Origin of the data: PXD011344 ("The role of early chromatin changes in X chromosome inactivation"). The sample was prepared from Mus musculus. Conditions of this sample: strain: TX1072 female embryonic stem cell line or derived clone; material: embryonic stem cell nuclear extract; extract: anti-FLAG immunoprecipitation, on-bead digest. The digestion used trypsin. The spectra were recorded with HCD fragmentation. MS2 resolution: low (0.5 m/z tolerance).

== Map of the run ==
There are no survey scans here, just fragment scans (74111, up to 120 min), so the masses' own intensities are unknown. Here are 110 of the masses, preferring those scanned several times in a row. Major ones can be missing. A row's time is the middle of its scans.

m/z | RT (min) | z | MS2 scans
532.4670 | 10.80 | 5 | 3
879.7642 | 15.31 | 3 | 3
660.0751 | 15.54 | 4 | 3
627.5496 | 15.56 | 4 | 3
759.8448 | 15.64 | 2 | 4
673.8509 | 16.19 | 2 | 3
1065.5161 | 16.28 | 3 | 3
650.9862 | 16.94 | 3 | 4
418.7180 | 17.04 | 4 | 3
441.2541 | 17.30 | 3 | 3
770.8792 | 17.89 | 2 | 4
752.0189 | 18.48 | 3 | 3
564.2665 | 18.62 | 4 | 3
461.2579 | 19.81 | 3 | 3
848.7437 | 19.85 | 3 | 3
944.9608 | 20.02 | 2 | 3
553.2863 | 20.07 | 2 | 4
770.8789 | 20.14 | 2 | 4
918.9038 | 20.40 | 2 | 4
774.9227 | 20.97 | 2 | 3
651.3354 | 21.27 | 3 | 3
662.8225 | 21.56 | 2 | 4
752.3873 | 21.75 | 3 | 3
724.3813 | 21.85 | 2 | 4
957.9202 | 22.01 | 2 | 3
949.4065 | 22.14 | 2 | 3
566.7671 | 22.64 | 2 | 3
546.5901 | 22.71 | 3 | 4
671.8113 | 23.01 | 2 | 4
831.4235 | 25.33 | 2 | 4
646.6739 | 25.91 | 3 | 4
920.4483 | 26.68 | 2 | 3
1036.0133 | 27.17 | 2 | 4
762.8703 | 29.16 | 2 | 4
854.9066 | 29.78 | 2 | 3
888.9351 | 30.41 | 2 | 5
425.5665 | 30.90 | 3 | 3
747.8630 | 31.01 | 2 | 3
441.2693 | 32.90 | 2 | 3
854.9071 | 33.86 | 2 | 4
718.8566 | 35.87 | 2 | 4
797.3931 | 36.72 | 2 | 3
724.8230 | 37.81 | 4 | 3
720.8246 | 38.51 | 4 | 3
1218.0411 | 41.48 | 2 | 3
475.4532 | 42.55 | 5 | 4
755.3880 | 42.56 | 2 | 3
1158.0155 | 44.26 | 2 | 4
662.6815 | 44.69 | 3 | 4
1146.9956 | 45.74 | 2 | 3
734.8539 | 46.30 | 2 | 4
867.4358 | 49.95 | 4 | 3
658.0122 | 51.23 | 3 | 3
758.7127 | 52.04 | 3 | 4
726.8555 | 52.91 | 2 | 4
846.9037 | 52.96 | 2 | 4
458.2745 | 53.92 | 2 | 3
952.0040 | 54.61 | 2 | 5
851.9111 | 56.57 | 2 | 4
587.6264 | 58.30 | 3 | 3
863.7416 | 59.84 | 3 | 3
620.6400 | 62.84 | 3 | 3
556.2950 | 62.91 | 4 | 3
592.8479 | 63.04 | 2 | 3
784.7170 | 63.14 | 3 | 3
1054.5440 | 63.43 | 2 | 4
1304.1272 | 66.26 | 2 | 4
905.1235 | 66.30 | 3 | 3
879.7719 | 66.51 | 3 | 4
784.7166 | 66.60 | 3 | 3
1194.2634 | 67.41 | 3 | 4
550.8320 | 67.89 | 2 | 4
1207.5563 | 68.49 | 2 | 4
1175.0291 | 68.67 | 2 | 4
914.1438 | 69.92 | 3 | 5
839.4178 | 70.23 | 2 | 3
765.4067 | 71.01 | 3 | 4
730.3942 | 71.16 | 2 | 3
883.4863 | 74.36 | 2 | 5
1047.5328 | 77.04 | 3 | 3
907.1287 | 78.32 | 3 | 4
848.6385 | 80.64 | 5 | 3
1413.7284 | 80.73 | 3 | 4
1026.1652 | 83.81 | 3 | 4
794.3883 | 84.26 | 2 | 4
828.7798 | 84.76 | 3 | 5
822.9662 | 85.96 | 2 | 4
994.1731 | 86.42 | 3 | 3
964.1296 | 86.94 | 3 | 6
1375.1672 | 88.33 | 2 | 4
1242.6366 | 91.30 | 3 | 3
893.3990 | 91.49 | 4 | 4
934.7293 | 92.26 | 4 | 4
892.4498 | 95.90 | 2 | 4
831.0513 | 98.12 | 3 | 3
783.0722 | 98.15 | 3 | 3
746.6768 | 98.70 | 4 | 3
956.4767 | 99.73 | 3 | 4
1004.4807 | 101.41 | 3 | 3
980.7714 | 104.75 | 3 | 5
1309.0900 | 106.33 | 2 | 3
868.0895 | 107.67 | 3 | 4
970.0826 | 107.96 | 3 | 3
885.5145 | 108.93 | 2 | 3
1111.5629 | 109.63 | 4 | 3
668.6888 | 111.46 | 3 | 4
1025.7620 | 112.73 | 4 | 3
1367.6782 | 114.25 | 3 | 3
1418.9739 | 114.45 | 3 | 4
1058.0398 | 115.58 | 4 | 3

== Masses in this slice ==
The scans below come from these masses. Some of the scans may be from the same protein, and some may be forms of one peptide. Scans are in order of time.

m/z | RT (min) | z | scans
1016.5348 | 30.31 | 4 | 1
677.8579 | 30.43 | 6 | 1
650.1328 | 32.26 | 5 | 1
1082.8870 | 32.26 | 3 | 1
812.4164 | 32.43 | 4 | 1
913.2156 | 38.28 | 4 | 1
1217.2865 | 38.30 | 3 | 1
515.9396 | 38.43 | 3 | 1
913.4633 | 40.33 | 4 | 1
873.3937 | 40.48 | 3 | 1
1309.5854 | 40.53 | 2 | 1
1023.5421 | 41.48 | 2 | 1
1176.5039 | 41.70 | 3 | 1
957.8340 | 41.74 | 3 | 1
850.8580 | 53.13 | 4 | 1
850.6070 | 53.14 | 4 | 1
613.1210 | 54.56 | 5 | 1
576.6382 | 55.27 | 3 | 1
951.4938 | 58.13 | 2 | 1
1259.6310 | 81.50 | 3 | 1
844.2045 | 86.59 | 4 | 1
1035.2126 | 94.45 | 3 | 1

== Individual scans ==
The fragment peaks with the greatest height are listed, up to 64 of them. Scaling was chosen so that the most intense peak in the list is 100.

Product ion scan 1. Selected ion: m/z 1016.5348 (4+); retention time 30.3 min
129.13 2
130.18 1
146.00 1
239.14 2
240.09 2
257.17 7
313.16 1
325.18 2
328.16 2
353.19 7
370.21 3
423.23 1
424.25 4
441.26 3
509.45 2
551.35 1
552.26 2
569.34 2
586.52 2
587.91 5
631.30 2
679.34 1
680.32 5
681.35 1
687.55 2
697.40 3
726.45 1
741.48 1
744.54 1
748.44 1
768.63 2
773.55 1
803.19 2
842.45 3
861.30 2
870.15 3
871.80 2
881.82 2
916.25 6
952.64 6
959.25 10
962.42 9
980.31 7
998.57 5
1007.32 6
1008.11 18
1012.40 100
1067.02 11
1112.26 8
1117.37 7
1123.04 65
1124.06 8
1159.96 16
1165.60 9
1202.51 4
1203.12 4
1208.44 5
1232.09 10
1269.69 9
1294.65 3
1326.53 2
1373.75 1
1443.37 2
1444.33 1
Assignment: QQLAQQPANGAAPLKEDAVSKGPSAPFVSPHSSTRPPPAK via the M+1 peak
Confidence: 70%
Other possibilities: QQLAQQPAN(deam)GAAPLKEDAVSKGPSAPFVSPHSSTRPPPAK (15%)
Deamidation and a 13C precursor both add about 1 Da.
Identified fragments (top candidate): 239.14 = b2-H2O, 240.09 = b2-NH3, 257.17 = b2, 353.19 = b3-NH3, 370.21 = b3, 424.25 = b4-NH3, 441.26 = b4, 509.45 = y5, 552.26 = b5-NH3, 569.34 = b5, 587.91 = y11++, 680.32 = b6-NH3, 681.35 = b6-NH3 M+1, 697.40 = b6, 803.19 = y15++, 959.25 = y19++, 962.42 = b9-NH3 or y28+++, 1067.02 = y21++ or y32+++, 1123.04 = y34+++, 1165.60 = y35+++, 1232.09 = y37+++

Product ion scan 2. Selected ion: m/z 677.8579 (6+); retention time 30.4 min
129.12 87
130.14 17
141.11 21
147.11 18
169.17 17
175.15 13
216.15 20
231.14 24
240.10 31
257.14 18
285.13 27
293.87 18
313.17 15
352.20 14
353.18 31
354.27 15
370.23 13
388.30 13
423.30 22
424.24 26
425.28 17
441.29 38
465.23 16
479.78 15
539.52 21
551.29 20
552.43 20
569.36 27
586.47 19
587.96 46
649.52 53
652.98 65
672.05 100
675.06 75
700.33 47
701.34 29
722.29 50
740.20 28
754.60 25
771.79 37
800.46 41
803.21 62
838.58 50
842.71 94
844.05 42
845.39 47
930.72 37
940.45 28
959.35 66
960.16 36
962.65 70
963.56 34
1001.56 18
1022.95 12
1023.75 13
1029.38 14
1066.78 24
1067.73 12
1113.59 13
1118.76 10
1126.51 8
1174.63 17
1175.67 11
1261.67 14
Assignment: QQLAQQPANGAAPLKEDAVSKGPSAPFVSPHSSTRPPPAK
Confidence: 90%
Identified fragments: 129.12 = y1-H2O or b2++, 147.11 = y1, 240.10 = b2-NH3, 257.14 = b2, 352.20 = b3-H2O, 353.18 = b3-NH3, 370.23 = b3, 423.30 = b4-H2O, 424.24 = b4-NH3, 441.29 = b4, 539.52 = y10++, 551.29 = b5-H2O, 569.36 = b5, 587.96 = y11++, 675.06 = precursor-H2O^6, 754.60 = y14++, 803.21 = y15++, 838.58 = y16++, 930.72 = y18++, 940.45 = y9, 1066.78 = y21++ or y32+++, 1174.63 = y11, 1175.67 = y11 M+1, 1261.67 = y12

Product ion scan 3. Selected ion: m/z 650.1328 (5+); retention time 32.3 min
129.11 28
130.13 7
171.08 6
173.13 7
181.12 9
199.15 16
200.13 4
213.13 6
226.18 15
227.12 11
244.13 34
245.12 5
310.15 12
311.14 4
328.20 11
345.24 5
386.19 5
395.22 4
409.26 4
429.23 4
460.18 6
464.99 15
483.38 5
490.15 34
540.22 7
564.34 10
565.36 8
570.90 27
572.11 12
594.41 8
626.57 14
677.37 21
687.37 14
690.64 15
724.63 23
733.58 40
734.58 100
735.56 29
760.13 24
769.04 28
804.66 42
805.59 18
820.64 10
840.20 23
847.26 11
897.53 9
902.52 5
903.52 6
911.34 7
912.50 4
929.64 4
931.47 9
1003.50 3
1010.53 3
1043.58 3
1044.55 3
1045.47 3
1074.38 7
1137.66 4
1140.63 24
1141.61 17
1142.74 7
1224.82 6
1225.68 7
Assignment: KFSNSIPQPHAGNSAAATPTEPDLKDQVTPK
Confidence: 99%
Identified fragments: 129.11 = y1-H2O, 226.18 = y2-H2O, 244.13 = y2, 328.20 = y3-NH3, 460.18 = b4-NH3, 464.99 = y8++, 564.34 = b5, 570.90 = y10++ or y16+++, 626.57 = b19+++ or y11-H2O++, 677.37 = b6, 687.37 = y6, 733.58 = b14++, 734.58 = y13++, 760.13 = b15-H2O++, 769.04 = b15++, 804.66 = b16++, 820.64 = y15++, 840.20 = b17++, 902.52 = b8, 1043.58 = y9, 1140.63 = y10, 1141.61 = y10 M+1

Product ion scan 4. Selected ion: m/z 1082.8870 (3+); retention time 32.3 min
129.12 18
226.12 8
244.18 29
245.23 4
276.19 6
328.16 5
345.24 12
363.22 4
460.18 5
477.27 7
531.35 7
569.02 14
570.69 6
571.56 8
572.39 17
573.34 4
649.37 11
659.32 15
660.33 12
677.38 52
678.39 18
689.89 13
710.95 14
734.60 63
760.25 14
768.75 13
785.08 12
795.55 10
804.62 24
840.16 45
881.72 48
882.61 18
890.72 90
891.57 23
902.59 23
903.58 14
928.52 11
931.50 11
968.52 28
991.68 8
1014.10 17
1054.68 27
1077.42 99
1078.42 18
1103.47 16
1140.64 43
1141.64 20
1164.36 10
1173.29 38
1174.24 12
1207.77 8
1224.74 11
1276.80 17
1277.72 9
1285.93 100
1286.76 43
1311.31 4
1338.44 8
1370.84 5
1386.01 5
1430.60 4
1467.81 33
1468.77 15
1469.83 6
The same neutral mass as scan 3, in a different charge state and at about the same time. Recurring here: that scan's b6, b8, b16++, b17++, y2, y10 and y13++.
Assignment: KFSNSIPQPHAGNSAAATPTEPDLKDQVTPK
Confidence: 99%
Identified fragments: 129.12 = y1-H2O, 226.12 = y2-H2O, 244.18 = y2, 276.19 = b2, 328.16 = y3-NH3, 345.24 = y3, 363.22 = b3, 460.18 = b4-NH3, 477.27 = b4, 569.02 = b10++, 572.39 = y5, 573.34 = y5 M+1, 649.37 = a6, 659.32 = b6-H2O, 677.38 = b6, 678.39 = b6 M+1, 689.89 = b13++, 734.60 = y13++, 785.08 = y14++, 795.55 = b16-H2O++, 804.62 = b16++, 840.16 = b17++, 881.72 = b18-H2O++, 890.72 = b18++, 902.59 = b8, 903.58 = b8 M+1, 928.52 = y8, 968.52 = b28+++, 1140.64 = y10, 1141.64 = y10 M+1, 1164.36 = y23-H2O++, 1173.29 = y23++, 1276.80 = y25-H2O++, 1285.93 = y25++, 1338.44 = b26++, 1370.84 = y12, 1386.01 = y27++, 1467.81 = y13, 1468.77 = y13 M+1

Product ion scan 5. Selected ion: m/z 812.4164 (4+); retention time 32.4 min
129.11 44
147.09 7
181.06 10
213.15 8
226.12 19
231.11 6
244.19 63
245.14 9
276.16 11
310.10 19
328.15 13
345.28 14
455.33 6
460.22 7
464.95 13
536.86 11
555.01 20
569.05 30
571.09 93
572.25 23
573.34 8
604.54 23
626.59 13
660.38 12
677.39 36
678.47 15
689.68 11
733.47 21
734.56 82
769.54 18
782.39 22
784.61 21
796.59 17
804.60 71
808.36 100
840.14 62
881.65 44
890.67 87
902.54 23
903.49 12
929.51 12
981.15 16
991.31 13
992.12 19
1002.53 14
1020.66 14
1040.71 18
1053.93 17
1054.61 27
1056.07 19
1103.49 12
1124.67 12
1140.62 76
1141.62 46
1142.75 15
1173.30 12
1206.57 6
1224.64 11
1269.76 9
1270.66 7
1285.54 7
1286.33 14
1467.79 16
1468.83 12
The same neutral mass as scan 4, at another charge and at about the same time. Shared peaks include that scan's b18++, y2, y3, y10, y13, y13++, y23++ and y25++.
Assignment: KFSNSIPQPHAGNSAAATPTEPDLKDQVTPK
Confidence: 99%
Identified fragments: 129.11 = y1-H2O, 147.09 = y1, 226.12 = y2-H2O, 244.19 = y2, 276.16 = b2, 345.28 = y3, 460.22 = b4-NH3, 464.95 = y8++, 536.86 = b16+++, 569.05 = b10++, 571.09 = y16+++ or y10++, 604.54 = b11++, 626.59 = b19+++ or y11-H2O++, 660.38 = b6-NH3 or b20+++, 677.39 = b6, 678.47 = b6 M+1, 733.47 = b14++, 734.56 = y13++, 782.39 = y23+++, 804.60 = b16++, 840.14 = b17++, 881.65 = b18-H2O++, 890.67 = b18++, 902.54 = b8, 903.49 = b8 M+1, 992.12 = y19++, 1020.66 = y20++, 1053.93 = b21++, 1056.07 = y21++, 1124.67 = y22++, 1140.62 = y10, 1141.62 = y10 M+1, 1173.30 = y23++, 1269.76 = y11, 1270.66 = y11 M+1, 1285.54 = y25++, 1467.79 = y13, 1468.83 = y13 M+1

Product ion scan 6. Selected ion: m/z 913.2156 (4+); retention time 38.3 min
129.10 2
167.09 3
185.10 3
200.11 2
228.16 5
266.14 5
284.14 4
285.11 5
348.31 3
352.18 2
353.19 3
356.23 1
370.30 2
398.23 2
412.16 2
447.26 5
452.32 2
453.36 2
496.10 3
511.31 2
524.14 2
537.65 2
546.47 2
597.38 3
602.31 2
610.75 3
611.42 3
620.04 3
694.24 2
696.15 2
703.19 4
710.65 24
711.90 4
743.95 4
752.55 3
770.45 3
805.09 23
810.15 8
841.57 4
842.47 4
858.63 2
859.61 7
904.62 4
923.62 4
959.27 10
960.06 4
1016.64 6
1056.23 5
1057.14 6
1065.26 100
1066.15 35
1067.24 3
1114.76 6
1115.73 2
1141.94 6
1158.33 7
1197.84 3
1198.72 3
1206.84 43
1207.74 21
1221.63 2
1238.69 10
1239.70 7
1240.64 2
Assignment: LNGIAKGPGLSTEPSVPDAQVSTRPSQSAGNADVNSK
Confidence: 90%
Identified fragments: 129.10 = y1-H2O, 200.11 = a2, 228.16 = b2, 285.11 = b3, 348.31 = y3, 398.23 = b4, 447.26 = y4, 597.38 = b6, 620.04 = b13++, 710.65 = y21+++, 711.90 = b15++, 805.09 = y24+++, 923.62 = y18++, 959.27 = y19++, 1065.26 = y21++, 1114.76 = y22++, 1158.33 = y23++, 1206.84 = y24++, 1221.63 = b13-NH3, 1238.69 = b13, 1239.70 = b13 M+1

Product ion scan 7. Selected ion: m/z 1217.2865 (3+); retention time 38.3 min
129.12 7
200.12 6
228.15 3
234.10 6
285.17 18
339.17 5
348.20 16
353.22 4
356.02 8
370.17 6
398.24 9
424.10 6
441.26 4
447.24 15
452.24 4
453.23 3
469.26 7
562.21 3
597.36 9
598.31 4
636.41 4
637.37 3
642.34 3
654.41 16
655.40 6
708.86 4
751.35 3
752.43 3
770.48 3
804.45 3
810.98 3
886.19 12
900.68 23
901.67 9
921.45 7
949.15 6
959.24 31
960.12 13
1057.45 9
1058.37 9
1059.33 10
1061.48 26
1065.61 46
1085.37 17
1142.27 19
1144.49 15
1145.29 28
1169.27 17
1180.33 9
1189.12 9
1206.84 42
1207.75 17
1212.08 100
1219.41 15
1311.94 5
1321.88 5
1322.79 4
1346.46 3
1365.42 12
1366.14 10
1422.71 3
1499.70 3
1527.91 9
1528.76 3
Same neutral mass as scan 6, at another charge and at about the same time. The peaks in common include scan 6's b2, b3, b4, b6, y3, y4, y19++ and y24++.
Assignment: LNGIAKGPGLSTEPSVPDAQVSTRPSQSAGNADVNSK
Confidence: 99%
Identified fragments: 129.12 = y1-H2O, 200.12 = a2, 228.15 = b2, 234.10 = y2, 285.17 = b3, 348.20 = y3, 398.24 = b4, 441.26 = a5, 447.24 = y4, 452.24 = b5-NH3, 469.26 = b5, 562.21 = y5, 597.36 = b6, 598.31 = b6 M+1, 636.41 = b7-H2O, 654.41 = b7, 655.40 = b7 M+1, 751.35 = b8, 804.45 = y8, 921.45 = b10, 959.24 = y19++, 1061.48 = y32+++, 1189.12 = b24++, 1206.84 = y24++, 1321.88 = y26++, 1365.42 = y27++, 1422.71 = b15

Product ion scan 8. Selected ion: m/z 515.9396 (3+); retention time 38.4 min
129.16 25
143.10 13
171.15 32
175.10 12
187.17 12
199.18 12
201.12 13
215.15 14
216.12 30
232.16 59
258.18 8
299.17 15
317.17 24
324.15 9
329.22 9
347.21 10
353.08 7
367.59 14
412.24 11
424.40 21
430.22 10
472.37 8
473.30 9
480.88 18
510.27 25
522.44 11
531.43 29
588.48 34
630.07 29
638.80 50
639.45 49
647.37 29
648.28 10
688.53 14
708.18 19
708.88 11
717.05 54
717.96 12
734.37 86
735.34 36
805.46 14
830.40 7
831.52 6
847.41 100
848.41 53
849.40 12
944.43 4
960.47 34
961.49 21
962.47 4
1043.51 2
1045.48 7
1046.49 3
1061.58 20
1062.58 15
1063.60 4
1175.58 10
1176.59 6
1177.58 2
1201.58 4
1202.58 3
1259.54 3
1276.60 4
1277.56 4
Assignment: LGVTNTIISHYDGR
Confidence: 99%
Identified fragments: 143.10 = a2, 171.15 = b2, 175.10 = y1, 215.15 = y2-NH3, 232.16 = y2, 324.15 = y5++, 329.22 = y3-H2O, 347.21 = y3, 424.40 = y7++, 480.88 = y8++, 510.27 = y4, 522.44 = y9-H2O++, 531.43 = y9++, 588.48 = y10++, 630.07 = y11-H2O++, 638.80 = y11++, 647.37 = y5, 648.28 = y5 M+1, 688.53 = y12++, 717.05 = y13++, 734.37 = y6, 735.34 = y6 M+1, 830.40 = y7-NH3, 847.41 = y7, 848.41 = y7 M+1, 960.47 = y8, 961.49 = y8 M+1, 1043.51 = y9-H2O, 1061.58 = y9, 1062.58 = y9 M+1, 1175.58 = y10, 1176.59 = y10 M+1, 1259.54 = y11-NH3, 1276.60 = y11, 1277.56 = y11 M+1

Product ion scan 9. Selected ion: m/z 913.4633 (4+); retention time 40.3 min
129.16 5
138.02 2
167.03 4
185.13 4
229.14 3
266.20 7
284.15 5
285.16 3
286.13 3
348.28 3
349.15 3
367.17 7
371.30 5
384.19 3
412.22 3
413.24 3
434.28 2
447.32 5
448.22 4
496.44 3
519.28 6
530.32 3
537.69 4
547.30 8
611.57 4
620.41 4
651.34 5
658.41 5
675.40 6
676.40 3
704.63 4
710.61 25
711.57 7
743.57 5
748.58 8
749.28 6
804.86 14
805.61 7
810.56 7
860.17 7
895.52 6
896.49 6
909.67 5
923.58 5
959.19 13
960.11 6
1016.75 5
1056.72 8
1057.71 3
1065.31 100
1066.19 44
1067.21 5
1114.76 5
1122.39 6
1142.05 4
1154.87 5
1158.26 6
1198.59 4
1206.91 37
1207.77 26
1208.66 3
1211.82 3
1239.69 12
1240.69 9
Against scan 7, this peptide measures about 0.99 Da heavier. Shared peaks include scan 7's y3, y4, y19++ and y24++.
Assignment: LN(deam)GIAKGPGLSTEPSVPDAQVSTRPSQSAGNADVNSK
Confidence: 85%
Other possibilities: something else (15%)
Identified fragments: 229.14 = b2, 348.28 = y3, 447.32 = y4, 710.61 = y21+++, 804.86 = y24+++, 923.58 = y18++, 959.19 = y19++, 1065.31 = y21++, 1114.76 = y22++, 1158.26 = y23++, 1206.91 = y24++, 1239.69 = b13, 1240.69 = b13 M+1

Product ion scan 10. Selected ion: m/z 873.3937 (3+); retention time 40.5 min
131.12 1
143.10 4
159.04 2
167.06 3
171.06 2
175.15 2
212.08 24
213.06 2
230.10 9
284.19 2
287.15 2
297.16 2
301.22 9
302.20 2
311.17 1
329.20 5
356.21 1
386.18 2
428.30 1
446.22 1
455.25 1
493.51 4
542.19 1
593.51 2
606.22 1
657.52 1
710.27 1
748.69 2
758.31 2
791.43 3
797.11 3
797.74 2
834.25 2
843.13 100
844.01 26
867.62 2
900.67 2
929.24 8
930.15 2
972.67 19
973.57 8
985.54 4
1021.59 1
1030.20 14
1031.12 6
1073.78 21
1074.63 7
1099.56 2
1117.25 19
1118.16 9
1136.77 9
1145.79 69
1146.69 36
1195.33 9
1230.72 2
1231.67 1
Assignment: ASAVGSSDSGDPGCLEAEPGELERER
Confidence: 99%
Identified fragments: 159.04 = b2, 175.15 = y1, 212.08 = b3-H2O, 230.10 = b3, 301.22 = a4, 329.20 = b4, 493.51 = y8++, 593.51 = y10++, 797.11 = y23+++, 843.13 = y15++, 867.62 = precursor-H2O+++, 900.67 = y16++, 929.24 = y17++, 972.67 = y18++, 985.54 = y8, 1030.20 = y19++, 1073.78 = y20++, 1117.25 = y21++, 1136.77 = y22-H2O++, 1145.79 = y22++, 1195.33 = y23++, 1230.72 = y24++

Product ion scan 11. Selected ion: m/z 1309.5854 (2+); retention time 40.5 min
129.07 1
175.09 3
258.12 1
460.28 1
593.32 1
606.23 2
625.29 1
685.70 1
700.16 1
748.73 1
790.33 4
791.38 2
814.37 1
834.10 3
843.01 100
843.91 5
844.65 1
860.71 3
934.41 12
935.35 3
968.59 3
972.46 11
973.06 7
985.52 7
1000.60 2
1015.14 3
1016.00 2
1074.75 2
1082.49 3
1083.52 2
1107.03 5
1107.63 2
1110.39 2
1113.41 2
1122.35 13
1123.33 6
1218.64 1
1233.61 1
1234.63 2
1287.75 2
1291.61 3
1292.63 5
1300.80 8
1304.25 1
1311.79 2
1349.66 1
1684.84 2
Same neutral mass as scan 10, at another charge and at about the same time. Recurring here: scan 10's y1, y8, y15++ and y18++.
Assignment: ASAVGSSDSGDPGCLEAEPGELERER
Confidence: 60%
Other possibilities: something else (40%)
Identified fragments: 175.09 = y1, 460.28 = y3, 834.10 = y15-H2O++, 843.01 = y15++, 934.41 = b11, 935.35 = b11 M+1, 968.59 = y8-NH3, 972.46 = y18++, 985.52 = y8, 1300.80 = precursor-H2O++, 1684.84 = y15

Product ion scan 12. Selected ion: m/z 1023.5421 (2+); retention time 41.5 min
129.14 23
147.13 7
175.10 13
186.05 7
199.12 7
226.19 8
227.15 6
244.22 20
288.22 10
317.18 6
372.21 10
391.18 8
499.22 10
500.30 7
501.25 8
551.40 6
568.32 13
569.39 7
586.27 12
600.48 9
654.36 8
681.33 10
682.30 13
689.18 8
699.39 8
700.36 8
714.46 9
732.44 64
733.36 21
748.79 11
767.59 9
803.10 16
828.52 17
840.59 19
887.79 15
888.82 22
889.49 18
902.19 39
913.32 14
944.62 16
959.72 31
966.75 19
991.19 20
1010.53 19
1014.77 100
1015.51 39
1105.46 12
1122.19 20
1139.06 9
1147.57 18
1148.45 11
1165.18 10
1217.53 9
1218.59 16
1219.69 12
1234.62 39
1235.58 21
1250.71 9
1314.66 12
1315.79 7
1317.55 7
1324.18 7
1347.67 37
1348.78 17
Against scan 8, the neutral mass is about 500.27 Da heavier. Shifted by that mass: that scan's y2 to 732.44 (y6 here), y4 to 1010.53 (y8 here), y5 to 1147.57 (y9 here), y6 to 1234.62 (y10 here), y7 to 1347.67 (y11 here).
Assignment: LGVTNTIISHYDGRQFPK
Confidence: 99%
Identified fragments: 129.14 = y1-H2O, 147.13 = y1, 226.19 = y2-H2O, 244.22 = y2, 391.18 = y3, 501.25 = y4-H2O, 568.32 = b6-H2O, 586.27 = b6, 600.48 = b11++, 681.33 = b7-H2O, 682.30 = b7-NH3, 699.39 = b7, 714.46 = y6-H2O, 732.44 = y6, 733.36 = y6 M+1, 828.52 = b15++, 902.19 = b16++, 1010.53 = y8, 1014.77 = precursor-H2O++, 1015.51 = precursor-NH3++, 1147.57 = y9, 1148.45 = y9 M+1, 1234.62 = y10, 1235.58 = y10 M+1, 1314.66 = b12, 1315.79 = b12 M+1, 1347.67 = y11, 1348.78 = y11 M+1

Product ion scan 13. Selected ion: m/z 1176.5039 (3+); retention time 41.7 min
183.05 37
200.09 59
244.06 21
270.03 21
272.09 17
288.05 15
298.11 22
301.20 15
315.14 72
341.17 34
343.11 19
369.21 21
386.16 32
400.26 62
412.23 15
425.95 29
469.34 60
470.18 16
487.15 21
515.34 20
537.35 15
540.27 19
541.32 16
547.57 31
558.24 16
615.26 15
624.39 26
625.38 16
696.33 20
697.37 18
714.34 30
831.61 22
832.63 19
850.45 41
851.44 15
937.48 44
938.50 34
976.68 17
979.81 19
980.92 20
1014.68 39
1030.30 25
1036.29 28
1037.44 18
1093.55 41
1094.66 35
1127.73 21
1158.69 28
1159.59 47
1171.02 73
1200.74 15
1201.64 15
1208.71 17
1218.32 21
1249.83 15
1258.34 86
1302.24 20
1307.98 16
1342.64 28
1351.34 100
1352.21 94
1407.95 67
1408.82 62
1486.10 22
Assignment: AQDATAGVLWNEEDTDEDEDDDGVSPESHPRK
Confidence: 99%
Identified fragments: 183.05 = b2-NH3, 200.09 = b2, 244.06 = b5++, 298.11 = b3-NH3, 315.14 = b3, 369.21 = b4-NH3, 386.16 = b4, 400.26 = y3, 425.95 = y7++, 469.34 = y8++, 487.15 = b5, 537.35 = y4, 540.27 = b6-H2O, 547.57 = y10++, 558.24 = b6, 615.26 = b7, 624.39 = y5, 696.33 = b8-H2O, 714.34 = b8, 850.45 = y7, 851.44 = y7 M+1, 937.48 = y8, 980.92 = b18++, 1014.68 = y18++ or y27+++, 1093.55 = y10, 1094.66 = y10 M+1, 1208.71 = y11, 1218.32 = b22++, 1258.34 = y22++, 1351.34 = y23++, 1407.95 = y24++, 1486.10 = y26++

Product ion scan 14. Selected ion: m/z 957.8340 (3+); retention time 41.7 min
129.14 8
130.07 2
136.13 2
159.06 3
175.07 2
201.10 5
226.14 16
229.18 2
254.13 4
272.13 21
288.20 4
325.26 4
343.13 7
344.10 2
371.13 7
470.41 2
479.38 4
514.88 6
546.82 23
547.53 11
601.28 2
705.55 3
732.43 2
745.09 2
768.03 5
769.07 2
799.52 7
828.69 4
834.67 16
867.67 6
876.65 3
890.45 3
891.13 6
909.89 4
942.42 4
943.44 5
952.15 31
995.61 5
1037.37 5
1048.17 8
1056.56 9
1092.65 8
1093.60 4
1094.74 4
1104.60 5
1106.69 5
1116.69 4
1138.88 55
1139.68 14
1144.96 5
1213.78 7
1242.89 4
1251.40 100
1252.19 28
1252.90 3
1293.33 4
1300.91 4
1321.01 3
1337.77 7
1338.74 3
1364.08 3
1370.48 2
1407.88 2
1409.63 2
Assignment: EAAVPKPSAPSRVEDSGTPPVPTPSEIR
Confidence: 90%
Identified fragments: 175.07 = y1, 201.10 = b2, 254.13 = b3-H2O, 272.13 = b3, 288.20 = y2, 371.13 = b4, 546.82 = y10++, 601.28 = y5, 768.03 = b15++, 799.52 = y7, 834.67 = y24+++, 890.45 = b18++, 952.15 = precursor-H2O+++, 995.61 = y9, 1092.65 = y10, 1093.60 = y10 M+1, 1138.88 = y22++, 1251.40 = y24++, 1300.91 = y25++, 1337.77 = y13, 1338.74 = y13 M+1

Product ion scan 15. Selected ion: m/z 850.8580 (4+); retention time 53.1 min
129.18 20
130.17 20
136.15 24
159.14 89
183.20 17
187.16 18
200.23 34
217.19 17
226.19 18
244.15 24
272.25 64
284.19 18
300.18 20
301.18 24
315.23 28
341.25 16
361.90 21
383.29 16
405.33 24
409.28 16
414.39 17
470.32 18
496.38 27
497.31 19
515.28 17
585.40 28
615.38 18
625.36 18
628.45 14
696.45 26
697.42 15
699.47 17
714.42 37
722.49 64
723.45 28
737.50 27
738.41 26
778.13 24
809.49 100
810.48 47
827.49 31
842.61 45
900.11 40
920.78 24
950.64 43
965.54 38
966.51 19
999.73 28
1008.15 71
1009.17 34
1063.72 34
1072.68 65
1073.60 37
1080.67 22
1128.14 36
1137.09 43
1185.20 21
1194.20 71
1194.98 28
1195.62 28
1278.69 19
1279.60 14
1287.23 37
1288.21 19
Assignment: AQDATAGVLWNEEDTDEDEDDDGVSPESHPR via the M+1 peak
Confidence: 98%
Identified fragments: 159.14 = imm. W, 183.20 = b2-NH3, 200.23 = b2, 272.25 = y2, 315.23 = b3, 361.90 = y6++, 405.33 = y7++, 409.28 = y3, 470.32 = b5-NH3, 496.38 = y4, 615.38 = b7, 625.36 = y5, 696.45 = b8-H2O, 714.42 = b8, 722.49 = y6, 723.45 = y6 M+1, 778.13 = y14++, 809.49 = y7, 810.48 = y7 M+1, 827.49 = b9, 842.61 = y15++, 900.11 = y16++, 950.64 = y17++, 965.54 = y9, 966.51 = y9 M+1, 1008.15 = y18++, 1072.68 = y19++, 1080.67 = y10, 1137.09 = y20++, 1185.20 = y21-H2O++, 1194.20 = y21++, 1195.62 = y11, 1287.23 = y22++

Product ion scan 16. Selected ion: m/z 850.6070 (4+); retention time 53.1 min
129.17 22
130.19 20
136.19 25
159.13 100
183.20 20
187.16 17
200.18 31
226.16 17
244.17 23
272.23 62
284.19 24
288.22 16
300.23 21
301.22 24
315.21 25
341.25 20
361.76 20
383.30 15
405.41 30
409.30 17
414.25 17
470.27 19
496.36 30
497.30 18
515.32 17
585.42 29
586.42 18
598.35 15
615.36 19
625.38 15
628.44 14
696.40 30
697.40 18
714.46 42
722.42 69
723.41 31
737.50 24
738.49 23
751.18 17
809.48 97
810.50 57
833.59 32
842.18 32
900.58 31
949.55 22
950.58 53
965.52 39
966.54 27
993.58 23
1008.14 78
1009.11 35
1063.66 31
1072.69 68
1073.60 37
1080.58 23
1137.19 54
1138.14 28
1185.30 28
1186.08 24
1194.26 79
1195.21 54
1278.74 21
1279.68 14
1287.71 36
Compared with scan 13, this peptide measures about 128.09 Da lighter. Recurring here: that scan's b2, b3, b5++, b7 and b8. Shifted by that mass, divided by the ion's charge: that scan's y3 to 272.23 (y2 here), y4 to 409.30 (y3 here), y5 to 496.36 (y4 here), y7 to 722.42 (y6 here), y7++ to 361.76 (y6++ here).
Assignment: AQDATAGVLWNEEDTDEDEDDDGVSPESHPR
Confidence: 99%
Identified fragments: 159.13 = imm. W, 183.20 = b2-NH3, 200.18 = b2, 244.17 = b5++, 272.23 = y2, 315.21 = b3, 361.76 = y6++, 405.41 = y7++, 409.30 = y3, 470.27 = b5-NH3, 496.36 = y4, 598.35 = b7-NH3 or y11++, 615.36 = b7, 625.38 = y5, 696.40 = b8-H2O, 714.46 = b8, 722.42 = y6, 723.41 = y6 M+1, 809.48 = y7, 810.50 = y7 M+1, 842.18 = y15++, 950.58 = y17++, 965.52 = y9, 966.54 = y9 M+1, 1008.14 = y18++, 1072.69 = y19++, 1080.58 = y10, 1137.19 = y20++, 1194.26 = y21++

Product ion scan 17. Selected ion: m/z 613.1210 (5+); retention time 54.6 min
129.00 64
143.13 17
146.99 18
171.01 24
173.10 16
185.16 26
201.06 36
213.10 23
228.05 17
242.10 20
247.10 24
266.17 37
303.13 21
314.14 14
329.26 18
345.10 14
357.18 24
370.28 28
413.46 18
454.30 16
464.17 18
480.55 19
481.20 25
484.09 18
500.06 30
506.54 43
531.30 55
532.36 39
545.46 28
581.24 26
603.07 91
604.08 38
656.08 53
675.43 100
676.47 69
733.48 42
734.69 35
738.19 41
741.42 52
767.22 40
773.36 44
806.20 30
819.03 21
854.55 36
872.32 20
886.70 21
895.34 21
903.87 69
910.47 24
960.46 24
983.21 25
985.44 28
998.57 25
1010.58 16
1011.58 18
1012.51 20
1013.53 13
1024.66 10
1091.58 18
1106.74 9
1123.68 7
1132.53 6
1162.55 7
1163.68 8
Assignment: MDIDRSPGLLGTPDLKTQNVHVEIEQR
Confidence: 99%
Identified fragments: 247.10 = b2, 303.13 = y2, 545.46 = y4, 773.36 = y6, 872.32 = b8, 903.87 = y15++, 910.47 = y7, 985.44 = b9, 1123.68 = y9, 1163.68 = y21-H2O++

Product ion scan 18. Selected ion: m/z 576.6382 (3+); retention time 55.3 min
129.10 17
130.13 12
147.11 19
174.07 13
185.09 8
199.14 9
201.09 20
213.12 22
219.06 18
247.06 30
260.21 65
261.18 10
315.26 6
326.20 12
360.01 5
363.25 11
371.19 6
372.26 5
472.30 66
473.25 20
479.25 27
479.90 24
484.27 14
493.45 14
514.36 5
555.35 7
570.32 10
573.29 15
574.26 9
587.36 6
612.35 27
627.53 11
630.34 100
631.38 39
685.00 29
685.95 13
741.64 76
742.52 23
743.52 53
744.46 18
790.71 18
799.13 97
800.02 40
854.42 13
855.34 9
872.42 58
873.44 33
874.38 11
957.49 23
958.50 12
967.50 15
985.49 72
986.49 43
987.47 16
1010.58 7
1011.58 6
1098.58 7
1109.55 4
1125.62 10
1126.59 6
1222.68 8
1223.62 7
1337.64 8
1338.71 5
Against scan 17, this peptide measures about 1333.68 Da lighter. Recurring here: that scan's b2, b8 and b9.
Assignment: MDIDRSPGLLGTPDLK
Confidence: 99%
Identified fragments: 129.10 = y1-H2O, 147.11 = y1, 219.06 = a2, 247.06 = b2, 260.21 = y2, 472.30 = y4, 473.25 = y4 M+1, 484.27 = b9-H2O++, 493.45 = b9++, 555.35 = y5-H2O, 573.29 = y5, 612.35 = y6-H2O, 627.53 = y12++, 630.34 = y6, 685.00 = y13++, 741.64 = y14++, 743.52 = y7, 744.46 = y7 M+1, 799.13 = y15++, 854.42 = b8-H2O, 855.34 = b8-H2O M+1, 872.42 = b8, 873.44 = b8 M+1, 967.50 = b9-H2O, 985.49 = b9, 986.49 = b9 M+1, 1010.58 = y10, 1011.58 = y10 M+1, 1098.58 = b10

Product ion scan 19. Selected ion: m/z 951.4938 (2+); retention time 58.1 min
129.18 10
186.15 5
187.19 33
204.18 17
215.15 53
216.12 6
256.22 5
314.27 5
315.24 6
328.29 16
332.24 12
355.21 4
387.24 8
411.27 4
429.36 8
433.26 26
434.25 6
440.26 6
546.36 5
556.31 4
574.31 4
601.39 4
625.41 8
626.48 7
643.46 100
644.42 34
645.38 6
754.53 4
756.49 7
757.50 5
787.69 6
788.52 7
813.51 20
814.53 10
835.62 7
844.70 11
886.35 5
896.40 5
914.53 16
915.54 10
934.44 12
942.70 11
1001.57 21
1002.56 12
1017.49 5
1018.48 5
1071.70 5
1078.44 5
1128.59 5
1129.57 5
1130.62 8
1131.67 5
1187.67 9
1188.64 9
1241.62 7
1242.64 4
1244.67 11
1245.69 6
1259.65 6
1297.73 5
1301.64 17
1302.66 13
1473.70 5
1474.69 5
Assignment: TLLTGDGGGESTGLPLTQGK
Confidence: 99%
Identified fragments: 129.18 = y1-H2O, 186.15 = y2-H2O, 187.19 = a2, 204.18 = y2, 215.15 = b2, 314.27 = y3-H2O, 315.24 = y3-NH3, 328.29 = b3, 332.24 = y3, 411.27 = b4-H2O, 429.36 = b4, 433.26 = y4, 434.25 = y4 M+1, 546.36 = y5, 601.39 = b6, 625.41 = y6-H2O, 643.46 = y6, 644.42 = y6 M+1, 754.53 = b9-H2O, 756.49 = y7, 813.51 = y8, 814.53 = y8 M+1, 844.70 = y18++, 914.53 = y9, 915.54 = y9 M+1, 942.70 = precursor-H2O++, 1001.57 = y10, 1002.56 = y10 M+1, 1128.59 = b13-H2O, 1130.62 = y11, 1131.67 = y11 M+1, 1187.67 = y12, 1241.62 = b14-H2O, 1244.67 = y13, 1245.69 = y13 M+1, 1259.65 = b14, 1301.64 = y14, 1302.66 = y14 M+1, 1473.70 = y16, 1474.69 = y16 M+1

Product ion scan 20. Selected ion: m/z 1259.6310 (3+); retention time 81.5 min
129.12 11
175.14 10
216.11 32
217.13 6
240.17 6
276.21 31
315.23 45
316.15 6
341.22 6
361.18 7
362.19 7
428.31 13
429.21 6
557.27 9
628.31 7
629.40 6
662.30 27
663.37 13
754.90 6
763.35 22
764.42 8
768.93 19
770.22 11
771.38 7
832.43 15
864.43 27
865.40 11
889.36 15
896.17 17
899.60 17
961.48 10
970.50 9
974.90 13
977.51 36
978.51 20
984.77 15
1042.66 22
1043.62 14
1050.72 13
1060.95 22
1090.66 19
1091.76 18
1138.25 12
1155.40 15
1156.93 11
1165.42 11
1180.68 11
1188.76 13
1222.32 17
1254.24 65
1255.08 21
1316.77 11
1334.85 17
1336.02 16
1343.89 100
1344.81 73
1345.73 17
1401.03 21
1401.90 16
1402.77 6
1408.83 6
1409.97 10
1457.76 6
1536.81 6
Assignment: SQVIEKFEALDIEKAEHMETNMLILTTPSSDTR
Confidence: 99%
Identified fragments: 175.14 = y1, 216.11 = b2, 276.21 = y2, 315.23 = b3, 428.31 = b4, 557.27 = b5, 662.30 = y6, 663.37 = y6 M+1, 763.35 = y7, 764.42 = y7 M+1, 832.43 = b7, 864.43 = y8, 865.40 = y8 M+1, 961.48 = b8, 977.51 = y9, 978.51 = y9 M+1, 984.77 = b17++, 1090.66 = y10, 1138.25 = y20++, 1165.42 = b20++, 1222.32 = b21++, 1316.77 = y23++, 1334.85 = y12, 1336.02 = y12 M+1, 1343.89 = b23++, 1401.03 = b24++, 1408.83 = y25++

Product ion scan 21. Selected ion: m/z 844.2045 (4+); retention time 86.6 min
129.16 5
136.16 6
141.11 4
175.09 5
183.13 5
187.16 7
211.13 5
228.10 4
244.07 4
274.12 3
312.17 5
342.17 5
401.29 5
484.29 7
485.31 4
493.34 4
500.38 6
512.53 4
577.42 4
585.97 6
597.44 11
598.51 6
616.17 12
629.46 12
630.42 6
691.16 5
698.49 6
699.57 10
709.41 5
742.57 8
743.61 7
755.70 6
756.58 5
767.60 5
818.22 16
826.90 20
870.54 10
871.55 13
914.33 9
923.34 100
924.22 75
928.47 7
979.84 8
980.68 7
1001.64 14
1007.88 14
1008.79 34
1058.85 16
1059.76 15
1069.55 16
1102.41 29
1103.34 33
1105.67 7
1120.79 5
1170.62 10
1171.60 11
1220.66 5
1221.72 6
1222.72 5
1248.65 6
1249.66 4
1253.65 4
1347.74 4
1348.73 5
Assignment: LRTLLTGDGGGESTGLPLTQGKDAYELEVLLR via the M+1 peak
Confidence: 65%
Other possibilities: LRTLLTGDGGGESTGLPLTQ(deam)GKDAYELEVLLR (15%); something else (20%)
Identified fragments (top candidate): 136.16 = imm. Y, 175.09 = y1, 401.29 = y3, 484.29 = b4, 500.38 = y4, 585.97 = b12++, 597.44 = b5, 629.46 = y5, 630.42 = y5 M+1, 698.49 = b6, 699.57 = b15-H2O++, 742.57 = y6, 767.60 = y13++, 818.22 = y14++, 870.54 = b8, 871.55 = y7, 923.34 = y16++, 979.84 = y17++, 1001.64 = y29+++, 1007.88 = y18++, 1058.85 = y19++, 1102.41 = y20++, 1105.67 = y9, 1170.62 = b12, 1220.66 = y10, 1348.73 = y11

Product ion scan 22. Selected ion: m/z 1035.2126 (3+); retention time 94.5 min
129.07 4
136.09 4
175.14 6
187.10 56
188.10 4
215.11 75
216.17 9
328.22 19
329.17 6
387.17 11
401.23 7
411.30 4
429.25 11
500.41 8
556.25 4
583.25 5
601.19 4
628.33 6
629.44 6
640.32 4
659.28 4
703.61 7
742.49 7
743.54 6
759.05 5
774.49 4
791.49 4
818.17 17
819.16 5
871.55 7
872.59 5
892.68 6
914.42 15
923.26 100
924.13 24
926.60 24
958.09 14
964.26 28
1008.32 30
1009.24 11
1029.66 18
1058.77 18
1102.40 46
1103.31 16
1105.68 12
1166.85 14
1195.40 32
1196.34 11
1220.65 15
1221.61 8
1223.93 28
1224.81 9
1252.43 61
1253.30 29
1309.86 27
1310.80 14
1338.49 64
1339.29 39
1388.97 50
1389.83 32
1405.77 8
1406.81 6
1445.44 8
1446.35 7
Relative to scan 19, this peptide measures about 1201.64 Da heavier. Shared peaks include scan 19's b2, b3, b4 and b6. Moved by the same mass, divided by the ion's charge: scan 19's y2 to 1405.77 (y12 here), y18++ to 1445.44 (y28++ here).
Assignment: TLLTGDGGGESTGLPLTQGKDAYELEVLLR
Confidence: 99%
Identified fragments: 136.09 = imm. Y, 175.14 = y1, 187.10 = a2, 215.11 = b2, 328.22 = b3, 411.30 = b4-H2O, 429.25 = b4, 500.41 = y4, 601.19 = b6, 640.32 = b7-H2O, 703.61 = y12++, 742.49 = y6, 818.17 = y14++, 871.55 = y7, 892.68 = y26+++, 914.42 = y16-H2O++ or y16-NH3++, 923.26 = y16++, 964.26 = y28+++, 1008.32 = y18++, 1058.77 = y19++, 1102.40 = y20++, 1105.68 = y9, 1166.85 = y21++, 1195.40 = y22++, 1220.65 = y10, 1221.61 = y10 M+1, 1223.93 = y23++, 1252.43 = y24++, 1309.86 = y25++, 1338.49 = y26++, 1388.97 = y27++, 1405.77 = y12, 1406.81 = y12 M+1, 1445.44 = y28++

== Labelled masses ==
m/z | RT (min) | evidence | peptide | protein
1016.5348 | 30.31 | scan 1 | QQLAQQPANGAAPLKEDAVSKGPSAPFVSPHSSTRPPPAK via the M+1 peak (uncertain) | Nop2
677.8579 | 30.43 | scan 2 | QQLAQQPANGAAPLKEDAVSKGPSAPFVSPHSSTRPPPAK | Nop2
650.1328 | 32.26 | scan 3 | KFSNSIPQPHAGNSAAATPTEPDLKDQVTPK | Nop2
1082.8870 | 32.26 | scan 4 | KFSNSIPQPHAGNSAAATPTEPDLKDQVTPK | Nop2
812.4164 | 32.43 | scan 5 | KFSNSIPQPHAGNSAAATPTEPDLKDQVTPK | Nop2
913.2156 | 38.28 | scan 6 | LNGIAKGPGLSTEPSVPDAQVSTRPSQSAGNADVNSK | Nop2
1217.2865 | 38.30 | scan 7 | LNGIAKGPGLSTEPSVPDAQVSTRPSQSAGNADVNSK | Nop2
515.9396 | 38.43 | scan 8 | LGVTNTIISHYDGR | Nop2
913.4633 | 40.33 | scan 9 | LN(deam)GIAKGPGLSTEPSVPDAQVSTRPSQSAGNADVNSK | Nop2
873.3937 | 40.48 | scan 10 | ASAVGSSDSGDPGCLEAEPGELERER | Mprip
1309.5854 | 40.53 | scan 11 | ASAVGSSDSGDPGCLEAEPGELERER (uncertain) | Mprip, if the peptide is right
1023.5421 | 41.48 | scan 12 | LGVTNTIISHYDGRQFPK | Nop2
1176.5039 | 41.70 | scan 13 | AQDATAGVLWNEEDTDEDEDDDGVSPESHPRK | Nop2
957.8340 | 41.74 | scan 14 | EAAVPKPSAPSRVEDSGTPPVPTPSEIR | a variant or close relative of Nop2
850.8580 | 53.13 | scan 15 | AQDATAGVLWNEEDTDEDEDDDGVSPESHPR via the M+1 peak | Nop2
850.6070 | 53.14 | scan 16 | AQDATAGVLWNEEDTDEDEDDDGVSPESHPR | Nop2
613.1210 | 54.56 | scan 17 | MDIDRSPGLLGTPDLKTQNVHVEIEQR | Mprip
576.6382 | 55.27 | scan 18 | MDIDRSPGLLGTPDLK | Mprip
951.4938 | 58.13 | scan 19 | TLLTGDGGGESTGLPLTQGK | Mprip
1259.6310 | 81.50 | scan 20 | SQVIEKFEALDIEKAEHMETNMLILTTPSSDTR | Mprip
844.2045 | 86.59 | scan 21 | LRTLLTGDGGGESTGLPLTQGKDAYELEVLLR via the M+1 peak (uncertain) | Mprip, if the peptide is right
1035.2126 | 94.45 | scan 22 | TLLTGDGGGESTGLPLTQGKDAYELEVLLR | Mprip

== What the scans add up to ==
- Scans 1, 2, 3, 4, 5, 6, 7, 8, 9, 12, 13, 14, 15 and 16: 8 peptides of 28S rRNA (cytosine-C(5))-methyltransferase (Nop2, Q922K7) or of its close relatives.
- Scans 10, 17, 18, 19, 20 and 22: 6 peptides of Myosin phosphatase Rho-interacting protein (Mprip, P97434). These scans cover residues 301-333, 558-583, 612-638 and 877-906 of its 1024 residues. Scans 11 and 21 may belong here too.